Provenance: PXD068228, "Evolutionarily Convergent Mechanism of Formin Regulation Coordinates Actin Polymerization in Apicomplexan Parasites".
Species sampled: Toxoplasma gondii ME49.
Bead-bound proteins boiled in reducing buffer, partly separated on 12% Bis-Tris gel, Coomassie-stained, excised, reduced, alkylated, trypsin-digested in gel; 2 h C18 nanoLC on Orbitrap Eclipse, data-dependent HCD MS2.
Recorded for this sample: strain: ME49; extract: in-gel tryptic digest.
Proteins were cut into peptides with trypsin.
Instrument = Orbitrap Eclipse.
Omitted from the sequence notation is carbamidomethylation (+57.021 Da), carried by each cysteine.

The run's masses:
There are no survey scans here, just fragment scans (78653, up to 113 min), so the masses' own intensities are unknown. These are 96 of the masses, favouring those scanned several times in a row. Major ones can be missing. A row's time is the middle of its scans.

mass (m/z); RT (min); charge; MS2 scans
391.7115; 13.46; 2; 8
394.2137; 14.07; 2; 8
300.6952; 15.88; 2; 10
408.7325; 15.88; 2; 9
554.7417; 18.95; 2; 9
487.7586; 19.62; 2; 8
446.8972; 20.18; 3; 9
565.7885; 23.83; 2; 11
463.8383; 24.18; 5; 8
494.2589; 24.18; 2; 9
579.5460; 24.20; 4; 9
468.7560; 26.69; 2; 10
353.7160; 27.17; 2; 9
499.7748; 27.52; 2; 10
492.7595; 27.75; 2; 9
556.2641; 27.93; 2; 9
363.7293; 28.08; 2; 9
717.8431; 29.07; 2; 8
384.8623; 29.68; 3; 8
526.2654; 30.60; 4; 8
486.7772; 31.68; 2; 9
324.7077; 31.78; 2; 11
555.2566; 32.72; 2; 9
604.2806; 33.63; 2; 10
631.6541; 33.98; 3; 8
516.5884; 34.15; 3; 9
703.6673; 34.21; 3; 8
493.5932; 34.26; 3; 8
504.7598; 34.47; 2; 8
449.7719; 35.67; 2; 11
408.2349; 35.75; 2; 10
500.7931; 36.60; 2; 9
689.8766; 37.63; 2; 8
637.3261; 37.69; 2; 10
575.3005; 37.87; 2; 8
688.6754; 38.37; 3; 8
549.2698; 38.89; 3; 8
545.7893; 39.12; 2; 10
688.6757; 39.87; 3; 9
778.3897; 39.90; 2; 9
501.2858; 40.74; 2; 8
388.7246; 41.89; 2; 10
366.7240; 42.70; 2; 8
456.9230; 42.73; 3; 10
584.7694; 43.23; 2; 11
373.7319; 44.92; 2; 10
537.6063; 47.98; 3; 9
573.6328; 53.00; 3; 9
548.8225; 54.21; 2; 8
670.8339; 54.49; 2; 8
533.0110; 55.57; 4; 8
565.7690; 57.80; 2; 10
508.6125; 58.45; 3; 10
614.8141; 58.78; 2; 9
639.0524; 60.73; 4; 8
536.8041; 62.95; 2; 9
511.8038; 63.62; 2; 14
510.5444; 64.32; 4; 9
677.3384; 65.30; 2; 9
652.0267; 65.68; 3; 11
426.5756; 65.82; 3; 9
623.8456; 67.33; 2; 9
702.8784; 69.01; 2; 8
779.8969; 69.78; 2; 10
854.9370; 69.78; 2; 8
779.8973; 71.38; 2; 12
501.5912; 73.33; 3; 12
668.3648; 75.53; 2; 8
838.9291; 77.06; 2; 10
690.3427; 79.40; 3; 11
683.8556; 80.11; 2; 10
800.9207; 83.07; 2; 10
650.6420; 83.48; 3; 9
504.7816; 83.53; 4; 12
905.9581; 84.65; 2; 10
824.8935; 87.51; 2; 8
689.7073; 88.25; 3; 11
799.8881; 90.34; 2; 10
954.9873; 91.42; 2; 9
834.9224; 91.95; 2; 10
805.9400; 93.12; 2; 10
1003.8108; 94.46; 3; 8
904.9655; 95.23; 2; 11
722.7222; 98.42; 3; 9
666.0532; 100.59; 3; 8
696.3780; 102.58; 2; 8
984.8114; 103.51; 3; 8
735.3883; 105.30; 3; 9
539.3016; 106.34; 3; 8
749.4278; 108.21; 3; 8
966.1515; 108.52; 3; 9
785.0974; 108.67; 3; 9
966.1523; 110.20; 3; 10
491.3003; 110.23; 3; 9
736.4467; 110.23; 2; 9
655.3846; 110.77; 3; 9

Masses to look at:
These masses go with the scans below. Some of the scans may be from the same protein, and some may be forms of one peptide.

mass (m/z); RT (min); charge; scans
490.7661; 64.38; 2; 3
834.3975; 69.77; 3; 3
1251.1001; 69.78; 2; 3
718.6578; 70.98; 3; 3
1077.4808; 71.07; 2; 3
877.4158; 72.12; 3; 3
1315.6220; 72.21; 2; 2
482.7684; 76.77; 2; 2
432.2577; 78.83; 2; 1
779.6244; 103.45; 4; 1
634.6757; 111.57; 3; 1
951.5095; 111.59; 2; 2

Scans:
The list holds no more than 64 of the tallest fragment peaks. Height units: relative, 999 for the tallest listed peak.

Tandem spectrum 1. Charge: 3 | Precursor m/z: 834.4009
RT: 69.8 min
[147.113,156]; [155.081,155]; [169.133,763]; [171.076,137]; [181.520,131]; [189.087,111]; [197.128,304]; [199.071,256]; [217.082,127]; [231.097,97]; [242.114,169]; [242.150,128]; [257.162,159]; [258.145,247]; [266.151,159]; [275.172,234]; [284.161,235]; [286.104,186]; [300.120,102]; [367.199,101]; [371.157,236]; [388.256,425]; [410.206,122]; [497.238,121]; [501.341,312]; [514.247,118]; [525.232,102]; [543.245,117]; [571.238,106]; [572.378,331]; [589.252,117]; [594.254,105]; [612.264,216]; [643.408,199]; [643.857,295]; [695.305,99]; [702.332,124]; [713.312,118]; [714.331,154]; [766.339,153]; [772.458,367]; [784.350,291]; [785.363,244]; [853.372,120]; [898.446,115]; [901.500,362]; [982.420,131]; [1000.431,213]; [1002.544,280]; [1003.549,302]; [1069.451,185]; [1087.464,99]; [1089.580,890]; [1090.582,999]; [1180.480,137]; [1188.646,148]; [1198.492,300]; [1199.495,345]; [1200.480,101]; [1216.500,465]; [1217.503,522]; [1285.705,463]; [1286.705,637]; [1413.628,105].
Matched peaks:
y1+: 147.113
b2+: 155.081
int(PV-CO): 169.133
int(ST-H2O): 171.076
int(ST): 189.087
int(PV): 197.128
int(DT-H2O): 199.071
int(DT): 217.082
int(TE): 231.097
b3+: 242.114
int(LQ): 242.150
y2-H2O+: 257.162
y2-NH3+: 258.145
int(PVS-H2O): 266.151
y2+: 275.172
int(PVS): 284.161
int(PASD): 371.157
y3+: 388.256
b5+: 410.206
b6+: 497.238
y4+: 501.341
int(PASDTA): 543.245
y5+: 572.378
b7-H2O+: 594.254
b7+: 612.264
b8-H2O+: 695.305
b8+: 713.312
b9-H2O+: 766.339
y7+: 772.458
b9+: 784.350
b10-H2O+: 853.372
y8+: 901.500
b11-H2O+: 982.420
b11+: 1000.431
y9+: 1002.544
y9+ M+1: 1003.549
b12-H2O+: 1069.451
b12+: 1087.464
y10+: 1089.580
y10+ M+1: 1090.582
y11+: 1188.646
b13-H2O+: 1198.492
b13-H2O+ M+1: 1199.495
b13+: 1216.500
b13+ M+1: 1217.503
y12+: 1285.705
y12+ M+1: 1286.705
Match: GPSPASDTASESEPVSTEEAALLQK [firm]

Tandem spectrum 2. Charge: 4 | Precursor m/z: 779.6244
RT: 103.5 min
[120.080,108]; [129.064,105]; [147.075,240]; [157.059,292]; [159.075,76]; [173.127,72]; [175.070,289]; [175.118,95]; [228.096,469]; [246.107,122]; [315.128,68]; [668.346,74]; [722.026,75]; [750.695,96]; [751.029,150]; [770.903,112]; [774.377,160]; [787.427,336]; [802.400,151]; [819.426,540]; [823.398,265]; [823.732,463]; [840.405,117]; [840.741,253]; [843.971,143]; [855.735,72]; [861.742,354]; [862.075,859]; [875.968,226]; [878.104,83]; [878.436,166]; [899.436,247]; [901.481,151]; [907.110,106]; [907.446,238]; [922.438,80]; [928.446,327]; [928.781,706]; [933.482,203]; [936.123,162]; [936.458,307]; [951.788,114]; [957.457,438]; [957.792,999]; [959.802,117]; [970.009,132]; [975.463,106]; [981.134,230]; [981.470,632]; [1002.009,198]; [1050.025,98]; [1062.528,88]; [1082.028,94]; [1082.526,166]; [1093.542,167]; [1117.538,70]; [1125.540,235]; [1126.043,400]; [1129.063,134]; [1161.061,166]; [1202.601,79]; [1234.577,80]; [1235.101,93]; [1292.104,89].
Matched peaks:
Imm-F: 120.080
a2+: 147.075
b2-H2O+: 157.059
int(SA): 159.075
b2+: 175.070
y1+: 175.118
b3-H2O+: 228.096
b3+: 246.107
b4-H2O+: 315.128
y16+++: 668.346
y18+++: 750.695
y18+++ M+1: 751.029
y12++: 770.903
y19+++: 774.377
y13-CH4SO++: 787.427
y13++: 819.426
y20+++: 823.398
y20+++ M+1: 823.732
y14-CH4SO++: 843.971
y21+++: 861.742
y21+++ M+1: 862.075
y14++: 875.968
y22+++: 899.436
y15-CH4SO++: 901.481
y23+++: 928.446
y23+++ M+1: 928.781
y15++: 933.482
y24+++: 957.457
y24+++ M+1: 957.792
y16-CH4SO++: 970.009
y16++: 1002.009
y17-CH4SO++: 1050.025
y17++: 1082.028
y17++ M+1: 1082.526
y18-CH4SO++: 1093.542
y18++: 1125.540
y18++ M+1: 1126.043
y19-CH4SO++: 1129.063
y19++: 1161.061
y21++: 1292.104
Match: SSASSLDFASCHDIPEQFREM[Oxidation]IVGFLR [firm]

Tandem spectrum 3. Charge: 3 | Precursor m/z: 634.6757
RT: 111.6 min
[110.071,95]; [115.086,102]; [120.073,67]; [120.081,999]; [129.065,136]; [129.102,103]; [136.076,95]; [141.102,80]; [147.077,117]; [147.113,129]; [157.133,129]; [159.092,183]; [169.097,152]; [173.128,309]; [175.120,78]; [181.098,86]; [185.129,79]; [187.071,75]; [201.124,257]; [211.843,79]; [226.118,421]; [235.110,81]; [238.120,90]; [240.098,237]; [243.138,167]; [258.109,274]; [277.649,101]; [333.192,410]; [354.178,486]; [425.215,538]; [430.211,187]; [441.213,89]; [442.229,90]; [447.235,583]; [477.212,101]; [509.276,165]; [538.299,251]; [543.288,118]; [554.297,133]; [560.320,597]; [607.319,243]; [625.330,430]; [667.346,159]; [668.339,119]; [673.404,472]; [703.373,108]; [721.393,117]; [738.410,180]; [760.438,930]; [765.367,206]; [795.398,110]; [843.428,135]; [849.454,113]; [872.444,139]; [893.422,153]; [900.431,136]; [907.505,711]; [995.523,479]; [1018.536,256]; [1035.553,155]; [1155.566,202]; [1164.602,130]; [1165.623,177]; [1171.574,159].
Matched peaks:
Imm-F: 120.081
y1-H2O+: 129.102
y1+: 147.113
int(AL-CO): 157.133
Imm-W: 159.092
a2+: 173.128
int(AL): 185.129
b2+: 201.124
int(PQ): 226.118
int(FS): 235.110
int(EQ-H2O): 240.098
int(EQ): 258.109
y2+: 333.192
int(PQQ): 354.178
int(PQQA): 425.215
y3-NH3+: 430.211
int(SPQQ): 441.213
int(QALE): 442.229
y3+: 447.235
y8-H2O++: 509.276
int(PQQAL): 538.299
y4-NH3+: 543.288
b5+: 554.297
y4+: 560.320
b6-H2O+: 607.319
b6+: 625.330
int(PQQALE): 667.346
y5+: 673.404
b7-NH3+: 721.393
b7+: 738.410
y6+: 760.438
b8-H2O+: 849.454
y7+: 907.505
b9+: 995.523
y8-NH3+: 1018.536
y8+: 1035.553
y9+: 1164.602
Match: LSPQQALEQFSLLNWK [firm]

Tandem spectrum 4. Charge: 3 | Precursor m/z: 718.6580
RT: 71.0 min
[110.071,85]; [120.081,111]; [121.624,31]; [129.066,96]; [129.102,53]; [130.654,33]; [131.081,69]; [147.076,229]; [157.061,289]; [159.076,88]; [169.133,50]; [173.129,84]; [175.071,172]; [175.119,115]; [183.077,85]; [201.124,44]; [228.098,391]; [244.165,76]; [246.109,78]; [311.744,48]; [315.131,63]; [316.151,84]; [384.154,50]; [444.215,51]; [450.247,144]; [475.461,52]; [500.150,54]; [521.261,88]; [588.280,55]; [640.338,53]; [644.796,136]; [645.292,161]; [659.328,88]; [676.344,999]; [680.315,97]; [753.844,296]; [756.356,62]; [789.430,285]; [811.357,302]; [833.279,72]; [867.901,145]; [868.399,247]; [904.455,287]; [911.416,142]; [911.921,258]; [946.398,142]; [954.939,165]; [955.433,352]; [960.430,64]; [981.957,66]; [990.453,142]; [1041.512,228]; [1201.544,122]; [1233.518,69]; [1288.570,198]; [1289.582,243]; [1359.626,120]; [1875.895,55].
Relative to scan 2, the neutral mass is about 961.52 Da lighter. Recurring here: scan 2's b2+, b3+ and y1+. Moved by the same mass, divided by the ion's charge: that scan's y16++ to 521.261 (y8++ here), y18++ to 644.796 (y10++ here), y19++ to 680.315 (y11++ here), y21++ to 811.357 (y13++ here).
Matched peaks:
Imm-H: 110.071
Imm-F: 120.081
int(SA-CO): 131.081
a2+: 147.076
b2-H2O+: 157.061
int(SA): 159.076
int(SL-CO): 173.129
b2+: 175.071
y1+: 175.119
int(SL): 201.124
b3-H2O+: 228.098
b3+: 246.109
b4-H2O+: 315.131
int(SLD): 316.151
y7-NH3++: 444.215
y3+: 450.247
y8++: 521.261
y10++: 644.796
y10++ M+1: 645.292
y5+: 676.344
y11++: 680.315
y12++: 753.844
y6+: 789.430
y13++: 811.357
y14++: 867.901
y14++ M+1: 868.399
y7+: 904.455
y15++: 911.416
y15++ M+1: 911.921
y16++: 954.939
y16++ M+1: 955.433
y17++: 990.453
y8+: 1041.512
y9+: 1201.544
y10+: 1288.570
y10+ M+1: 1289.582
y11+: 1359.626
Match: SSASSLDFASCHDIPEQFR [firm]

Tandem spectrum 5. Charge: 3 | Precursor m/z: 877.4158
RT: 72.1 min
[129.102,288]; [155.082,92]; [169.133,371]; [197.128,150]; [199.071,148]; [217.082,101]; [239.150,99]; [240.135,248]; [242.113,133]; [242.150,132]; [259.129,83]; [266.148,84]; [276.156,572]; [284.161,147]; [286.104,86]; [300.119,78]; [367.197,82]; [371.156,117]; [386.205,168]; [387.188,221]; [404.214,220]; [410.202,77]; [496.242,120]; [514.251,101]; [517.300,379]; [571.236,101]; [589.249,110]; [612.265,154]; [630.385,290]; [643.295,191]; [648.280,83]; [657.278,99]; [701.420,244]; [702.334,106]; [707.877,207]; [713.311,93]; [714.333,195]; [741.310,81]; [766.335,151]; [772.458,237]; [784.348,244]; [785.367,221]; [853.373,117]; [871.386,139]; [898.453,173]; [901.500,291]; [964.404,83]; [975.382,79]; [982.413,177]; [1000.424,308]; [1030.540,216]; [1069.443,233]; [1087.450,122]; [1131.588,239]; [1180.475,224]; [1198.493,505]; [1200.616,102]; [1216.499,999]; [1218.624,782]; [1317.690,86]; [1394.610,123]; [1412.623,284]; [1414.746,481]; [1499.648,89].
Compared with scan 1, the neutral mass is about 129.04 Da heavier. Shared peaks include scan 1's b3+, b5+, b7+, b8+, b9+, b11+, b12+ and b13+. Moved by the same mass: that scan's y1+ to 276.156 (y2+ here), y2+ to 404.214 (y3+ here), y3+ to 517.300 (y4+ here), y4+ to 630.385 (y5+ here), y5+ to 701.420 (y6+ here).
Matched peaks:
b2+: 155.082
int(PV-CO): 169.133
int(PV): 197.128
int(DT-H2O): 199.071
int(DT): 217.082
b3+: 242.113
int(LQ): 242.150
y2-NH3+: 259.129
int(PVS-H2O): 266.148
y2+: 276.156
int(PVS): 284.161
int(PASD): 371.156
y3-H2O+: 386.205
y3-NH3+: 387.188
y3+: 404.214
b5+: 410.202
int(PVSTE): 514.251
y4+: 517.300
b7+: 612.265
y5+: 630.385
int(PVSTEE): 643.295
y6+: 701.420
y13++: 707.877
b8+: 713.311
b9-H2O+: 766.335
y7+: 772.458
b9+: 784.348
b10-H2O+: 853.373
b10+: 871.386
y8+: 901.500
b11-H2O+: 982.413
b11+: 1000.424
y9+: 1030.540
b12-H2O+: 1069.443
b12+: 1087.450
y10+: 1131.588
b13-H2O+: 1198.493
y11-H2O+: 1200.616
b13+: 1216.499
y11+: 1218.624
y12+: 1317.690
b15-H2O+: 1394.610
b15+: 1412.623
y13+: 1414.746
b16+: 1499.648
Match: GPSPASDTASESEPVSTEEAALLQKE [good]; else PGSPASDTASESEPVSTEEAALLQKE [speculative]

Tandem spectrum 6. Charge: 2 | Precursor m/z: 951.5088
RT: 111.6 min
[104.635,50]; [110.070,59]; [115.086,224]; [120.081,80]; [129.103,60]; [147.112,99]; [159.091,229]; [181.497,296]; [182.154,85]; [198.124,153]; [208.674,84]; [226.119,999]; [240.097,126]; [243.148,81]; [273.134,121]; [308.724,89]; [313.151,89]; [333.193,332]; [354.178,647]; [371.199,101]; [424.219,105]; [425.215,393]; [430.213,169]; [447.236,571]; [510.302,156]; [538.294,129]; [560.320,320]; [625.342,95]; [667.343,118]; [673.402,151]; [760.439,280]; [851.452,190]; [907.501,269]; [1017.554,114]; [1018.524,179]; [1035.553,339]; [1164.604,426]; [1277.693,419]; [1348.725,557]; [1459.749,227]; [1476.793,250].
Same neutral mass as scan 3, at another charge and at about the same time. The peaks in common include that scan's y2+, y3+, y4+, y5+, y6+, y7+, y8+ and y9+.
Matched peaks:
Imm-F: 120.081
y1-H2O+: 129.103
y1+: 147.112
Imm-W: 159.091
int(PQ-CO): 198.124
int(PQ): 226.119
int(SPQ): 313.151
y2+: 333.193
int(PQQ): 354.178
int(PQQA): 425.215
y3-NH3+: 430.213
y3+: 447.236
y4+: 560.320
b6+: 625.342
int(PQQALE): 667.343
y5+: 673.402
y6+: 760.439
y14++: 851.452
y7+: 907.501
y8-H2O+: 1017.554
y8-NH3+: 1018.524
y8+: 1035.553
y9+: 1164.604
y10+: 1277.693
y11+: 1348.725
y12-NH3+: 1459.749
y12+: 1476.793
Match: LSPQQALEQFSLLNWK [firm]

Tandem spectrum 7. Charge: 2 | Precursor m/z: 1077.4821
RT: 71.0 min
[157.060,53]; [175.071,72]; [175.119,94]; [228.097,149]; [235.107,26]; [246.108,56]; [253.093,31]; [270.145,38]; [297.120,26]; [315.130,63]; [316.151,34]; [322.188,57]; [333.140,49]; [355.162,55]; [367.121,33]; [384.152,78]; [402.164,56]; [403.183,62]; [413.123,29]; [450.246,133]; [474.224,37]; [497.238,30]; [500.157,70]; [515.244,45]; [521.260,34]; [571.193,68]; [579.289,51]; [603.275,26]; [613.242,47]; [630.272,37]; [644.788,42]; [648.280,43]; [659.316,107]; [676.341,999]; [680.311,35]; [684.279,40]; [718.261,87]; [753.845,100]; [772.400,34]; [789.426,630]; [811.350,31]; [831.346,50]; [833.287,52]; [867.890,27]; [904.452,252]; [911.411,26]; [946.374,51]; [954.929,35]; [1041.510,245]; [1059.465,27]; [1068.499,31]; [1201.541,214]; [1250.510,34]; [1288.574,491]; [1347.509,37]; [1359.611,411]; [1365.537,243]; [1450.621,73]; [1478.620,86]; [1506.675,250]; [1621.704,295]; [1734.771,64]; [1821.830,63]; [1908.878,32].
Same neutral mass as scan 4, in a different charge state and at about the same time. Recurring here: that scan's y10++, y11+, y11++, y12++, y13++, y14++, y15++ and y16++.
Matched peaks:
b2-H2O+: 157.060
b2+: 175.071
y1+: 175.119
b3-H2O+: 228.097
b3+: 246.108
int(HD): 253.093
b4-H2O+: 315.130
int(SLD): 316.151
y2+: 322.188
b4+: 333.140
int(PEQ): 355.162
b5-H2O+: 402.164
int(SSLD): 403.183
int(CHD): 413.123
y3+: 450.246
int(SCHD): 500.157
b6-H2O+: 515.244
y4+: 579.289
b7-H2O+: 630.272
y10++: 644.788
b7+: 648.280
y5-NH3+: 659.316
y5+: 676.341
y11++: 680.311
y12++: 753.845
y6-NH3+: 772.400
y6+: 789.426
y13++: 811.350
y14++: 867.890
y7+: 904.452
y15++: 911.411
y16++: 954.929
y8+: 1041.510
y9+: 1201.541
b12+: 1250.510
y10+: 1288.574
y11+: 1359.611
b13+: 1365.537
a14+: 1450.621
b14+: 1478.620
y12+: 1506.675
y13+: 1621.704
y15+: 1821.830
Match: SSASSLDFASCHDIPEQFR [firm]

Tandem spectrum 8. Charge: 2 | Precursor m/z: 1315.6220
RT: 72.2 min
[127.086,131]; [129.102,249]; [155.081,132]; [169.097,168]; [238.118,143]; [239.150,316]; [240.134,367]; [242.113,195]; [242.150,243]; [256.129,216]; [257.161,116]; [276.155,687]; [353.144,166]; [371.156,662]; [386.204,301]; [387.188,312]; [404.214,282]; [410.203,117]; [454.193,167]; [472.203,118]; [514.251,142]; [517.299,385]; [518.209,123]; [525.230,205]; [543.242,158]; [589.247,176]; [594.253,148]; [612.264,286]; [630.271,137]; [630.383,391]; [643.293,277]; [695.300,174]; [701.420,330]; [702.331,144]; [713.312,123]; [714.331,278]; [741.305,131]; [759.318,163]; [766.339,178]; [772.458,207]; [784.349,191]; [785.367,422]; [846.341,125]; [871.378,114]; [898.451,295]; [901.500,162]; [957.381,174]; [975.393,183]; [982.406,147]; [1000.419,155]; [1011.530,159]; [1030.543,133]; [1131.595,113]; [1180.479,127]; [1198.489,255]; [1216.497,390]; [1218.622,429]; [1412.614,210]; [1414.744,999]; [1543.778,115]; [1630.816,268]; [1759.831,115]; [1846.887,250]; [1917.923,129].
Same neutral mass as scan 5, at another charge and at about the same time. Shared peaks include scan 5's y5+, y6+, y7+, y8+, y9+, y10+, y11+ and y13+.
Matched peaks:
a2+: 127.086
b2+: 155.081
int(PA): 169.097
int(SPA-H2O): 238.118
b3+: 242.113
int(LQ): 242.150
int(SPA): 256.129
int(QK): 257.161
y2+: 276.155
int(PASD): 371.156
y3-H2O+: 386.204
y3-NH3+: 387.188
y3+: 404.214
b5+: 410.203
int(PASDT): 472.203
int(PVSTE): 514.251
y4+: 517.299
int(PASDTA): 543.242
b7-H2O+: 594.253
b7+: 612.264
y5+: 630.383
int(PVSTEE): 643.293
b8-H2O+: 695.300
y6+: 701.420
b8+: 713.312
b9-H2O+: 766.339
y7+: 772.458
b9+: 784.349
b10+: 871.378
y8+: 901.500
b11-H2O+: 982.406
b11+: 1000.419
y9+: 1030.543
y10+: 1131.595
b13-H2O+: 1198.489
b13+: 1216.497
y11+: 1218.622
b15+: 1412.614
y13+: 1414.744
y14+: 1543.778
y15+: 1630.816
y17+: 1846.887
y18+: 1917.923
Match: GPSPASDTASESEPVSTEEAALLQKE [firm]

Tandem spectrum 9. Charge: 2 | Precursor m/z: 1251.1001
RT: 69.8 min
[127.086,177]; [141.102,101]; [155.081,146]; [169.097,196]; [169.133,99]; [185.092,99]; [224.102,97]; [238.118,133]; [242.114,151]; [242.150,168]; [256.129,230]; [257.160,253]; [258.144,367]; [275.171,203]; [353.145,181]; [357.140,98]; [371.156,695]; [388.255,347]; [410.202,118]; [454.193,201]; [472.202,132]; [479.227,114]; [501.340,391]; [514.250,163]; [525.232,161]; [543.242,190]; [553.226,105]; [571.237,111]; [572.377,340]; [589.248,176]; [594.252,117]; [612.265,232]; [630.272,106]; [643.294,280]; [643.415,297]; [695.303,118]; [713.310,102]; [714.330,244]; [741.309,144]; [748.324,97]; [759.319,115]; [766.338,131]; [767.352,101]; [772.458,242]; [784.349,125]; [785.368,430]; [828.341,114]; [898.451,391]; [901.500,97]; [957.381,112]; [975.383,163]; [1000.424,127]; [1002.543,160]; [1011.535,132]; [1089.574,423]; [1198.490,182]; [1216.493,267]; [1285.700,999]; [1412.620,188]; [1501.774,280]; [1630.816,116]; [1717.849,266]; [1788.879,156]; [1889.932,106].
The same neutral mass as scan 1, at another charge and at about the same time. Shared peaks include that scan's y3+, y4+, y5+, y7+, y8+, y9+, y10+ and y12+.
Matched peaks:
a2+: 127.086
int(PA-CO): 141.102
b2+: 155.081
int(PA): 169.097
int(PS): 185.092
b3-H2O+: 224.102
int(SPA-H2O): 238.118
b3+: 242.114
int(LQ): 242.150
int(SPA): 256.129
y2-H2O+: 257.160
y2-NH3+: 258.144
y2+: 275.171
int(PASD): 371.156
y3+: 388.255
b5+: 410.202
int(PASDT): 472.202
b6-H2O+: 479.227
y4+: 501.340
int(PVSTE): 514.250
int(PASDTA): 543.242
y5+: 572.377
b7-H2O+: 594.252
b7+: 612.265
int(PVSTEE): 643.294
y6+: 643.415
b8-H2O+: 695.303
b8+: 713.310
b9-H2O+: 766.338
y7+: 772.458
b9+: 784.349
y8+: 901.500
b11+: 1000.424
y9+: 1002.543
y10+: 1089.574
b13-H2O+: 1198.490
b13+: 1216.493
y12+: 1285.700
b15+: 1412.620
y14+: 1501.774
y15+: 1630.816
y16+: 1717.849
y17+: 1788.879
y18+: 1889.932
Match: GPSPASDTASESEPVSTEEAALLQK [firm]

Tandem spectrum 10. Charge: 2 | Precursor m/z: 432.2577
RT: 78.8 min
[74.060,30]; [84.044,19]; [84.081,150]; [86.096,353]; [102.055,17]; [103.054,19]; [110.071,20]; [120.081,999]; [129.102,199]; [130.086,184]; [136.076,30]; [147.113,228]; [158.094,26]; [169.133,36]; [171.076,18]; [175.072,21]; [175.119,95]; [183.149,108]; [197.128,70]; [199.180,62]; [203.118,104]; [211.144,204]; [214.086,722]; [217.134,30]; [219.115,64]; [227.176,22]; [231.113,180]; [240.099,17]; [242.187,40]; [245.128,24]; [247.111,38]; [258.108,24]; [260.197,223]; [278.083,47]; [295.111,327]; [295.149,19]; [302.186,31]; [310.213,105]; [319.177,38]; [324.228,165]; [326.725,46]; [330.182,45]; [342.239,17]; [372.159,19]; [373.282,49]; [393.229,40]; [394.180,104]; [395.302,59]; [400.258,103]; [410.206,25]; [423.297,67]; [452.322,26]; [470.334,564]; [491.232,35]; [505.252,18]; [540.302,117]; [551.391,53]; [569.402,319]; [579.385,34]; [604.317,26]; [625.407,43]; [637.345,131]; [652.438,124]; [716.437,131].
Matched peaks:
Imm-K-NH3: 84.081
Imm-L/I: 86.096
Imm-F: 120.081
y1-H2O+: 129.102
y1-NH3+: 130.086
y1+: 147.113
int(VP-CO): 169.133
int(PL-CO): 183.149
int(VP): 197.128
int(LL-CO): 199.180
int(PL): 211.144
int(M[Oxidation]V-CO): 219.115
int(LL): 227.176
b2-CH4SO+: 231.113
y2-H2O+: 242.187
int(M[Oxidation]V): 247.111
y2+: 260.197
b2+: 295.111
int(VPL): 310.213
int(PLL): 324.228
b3-CH4SO+: 330.182
y3+: 373.282
b3+: 394.180
parent-CH4SO++: 400.258
int(VPLL): 423.297
y4-H2O+: 452.322
y4+: 470.334
b4+: 491.232
y5+: 569.402
b5+: 604.317
y6-CH4SO+: 652.438
y6+: 716.437
Match: FM[Oxidation]VPLLK [firm]

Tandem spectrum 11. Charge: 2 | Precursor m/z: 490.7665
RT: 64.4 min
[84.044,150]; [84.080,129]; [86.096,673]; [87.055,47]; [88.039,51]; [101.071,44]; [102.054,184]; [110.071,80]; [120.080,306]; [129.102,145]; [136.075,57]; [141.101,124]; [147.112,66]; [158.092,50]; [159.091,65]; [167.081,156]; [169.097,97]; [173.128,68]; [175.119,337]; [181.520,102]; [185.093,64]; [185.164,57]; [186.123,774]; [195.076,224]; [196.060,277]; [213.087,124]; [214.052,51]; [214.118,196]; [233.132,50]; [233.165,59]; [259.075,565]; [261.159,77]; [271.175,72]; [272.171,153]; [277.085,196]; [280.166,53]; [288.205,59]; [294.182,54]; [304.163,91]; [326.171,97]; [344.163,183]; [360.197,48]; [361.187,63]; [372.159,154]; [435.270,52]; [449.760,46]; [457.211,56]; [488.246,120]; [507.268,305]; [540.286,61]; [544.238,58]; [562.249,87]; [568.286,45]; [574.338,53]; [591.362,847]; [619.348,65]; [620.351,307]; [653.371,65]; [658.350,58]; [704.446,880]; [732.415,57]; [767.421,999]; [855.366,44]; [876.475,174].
Matched peaks:
Imm-E-H2O: 84.044
Imm-L/I: 86.096
a1+: 102.054
Imm-F: 120.080
y1-NH3+: 158.092
y1+: 175.119
b2-CH4SO+: 213.087
int(FL-CO): 233.165
b2-H2O+: 259.075
int(FL): 261.159
y2-NH3+: 271.175
b2+: 277.085
y2+: 288.205
b3-CH4SO+: 326.171
int(M[Oxidation]IV): 360.197
b3-H2O+: 372.159
y3+: 435.270
y5-NH3+: 574.338
y5+: 591.362
y6+: 704.446
Match: EM[Oxidation]IVGFLR [firm]

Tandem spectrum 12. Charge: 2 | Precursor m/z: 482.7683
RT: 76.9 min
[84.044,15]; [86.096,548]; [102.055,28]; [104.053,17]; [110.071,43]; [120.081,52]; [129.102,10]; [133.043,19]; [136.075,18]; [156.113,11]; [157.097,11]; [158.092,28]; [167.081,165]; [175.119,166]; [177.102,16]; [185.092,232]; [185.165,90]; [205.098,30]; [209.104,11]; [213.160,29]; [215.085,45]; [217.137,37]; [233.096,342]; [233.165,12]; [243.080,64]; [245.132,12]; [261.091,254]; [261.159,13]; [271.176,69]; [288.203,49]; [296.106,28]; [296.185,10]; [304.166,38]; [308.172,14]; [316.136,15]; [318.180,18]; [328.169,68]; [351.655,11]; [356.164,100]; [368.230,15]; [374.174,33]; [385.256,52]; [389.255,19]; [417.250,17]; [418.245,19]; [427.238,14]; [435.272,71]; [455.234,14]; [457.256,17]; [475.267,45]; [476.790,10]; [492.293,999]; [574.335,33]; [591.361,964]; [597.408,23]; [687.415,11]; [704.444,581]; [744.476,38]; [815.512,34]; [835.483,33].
Relative to scan 11, this peptide measures about 16.00 Da lighter. Recurring here: scan 11's y1+, y2+, y3+, y5+ and y6+. Moved by the same mass: that scan's b2+ to 261.091.
Matched peaks:
Imm-E-H2O: 84.044
Imm-L/I: 86.096
a1+: 102.055
Imm-M: 104.053
Imm-F: 120.081
int(VG-CO): 129.102
int(VG): 157.097
y1-NH3+: 158.092
y1+: 175.119
int(GF-CO): 177.102
int(IV-CO): 185.165
int(GF): 205.098
int(IV): 213.160
int(MI-CO): 217.137
a2+: 233.096
int(FL-CO): 233.165
b2-H2O+: 243.080
int(MI): 245.132
b2+: 261.091
int(FL): 261.159
y2-NH3+: 271.176
y2+: 288.203
y5++: 296.185
int(VGF): 304.166
int(GFL): 318.180
b3-H2O+: 356.164
b3+: 374.174
int(IVGF): 417.250
y7++: 418.245
y3+: 435.272
b4-H2O+: 455.234
y4-NH3+: 475.267
y4+: 492.293
y5-NH3+: 574.335
y5+: 591.361
y6-NH3+: 687.415
y6+: 704.444
y7+: 835.483
Match: EMIVGFLR [firm]

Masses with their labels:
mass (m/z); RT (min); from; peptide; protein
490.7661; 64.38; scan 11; EM[Oxidation]IVGFLR; rop17
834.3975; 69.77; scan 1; GPSPASDTASESEPVSTEEAALLQK; rop17
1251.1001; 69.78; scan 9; GPSPASDTASESEPVSTEEAALLQK; rop17
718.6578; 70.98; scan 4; SSASSLDFASCHDIPEQFR; rop17
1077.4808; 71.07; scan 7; SSASSLDFASCHDIPEQFR; rop17
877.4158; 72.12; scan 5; GPSPASDTASESEPVSTEEAALLQKE; rop17
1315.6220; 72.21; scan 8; GPSPASDTASESEPVSTEEAALLQKE; rop17
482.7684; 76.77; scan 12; EMIVGFLR; rop17
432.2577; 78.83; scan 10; FM[Oxidation]VPLLK; rop17
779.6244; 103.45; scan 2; SSASSLDFASCHDIPEQFREM[Oxidation]IVGFLR; rop17
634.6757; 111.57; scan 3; LSPQQALEQFSLLNWK; rop17
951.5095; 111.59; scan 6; LSPQQALEQFSLLNWK; rop17

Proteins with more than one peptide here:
- Scans 1, 2, 3, 4, 5, 6, 7, 8, 9, 10, 11 and 12: 7 peptides of Serine/threonine-protein kinase ROP17 (rop17, Q2PAY3). These scans cover residues 356-362, 534-560 and 567-608 of its 608 residues.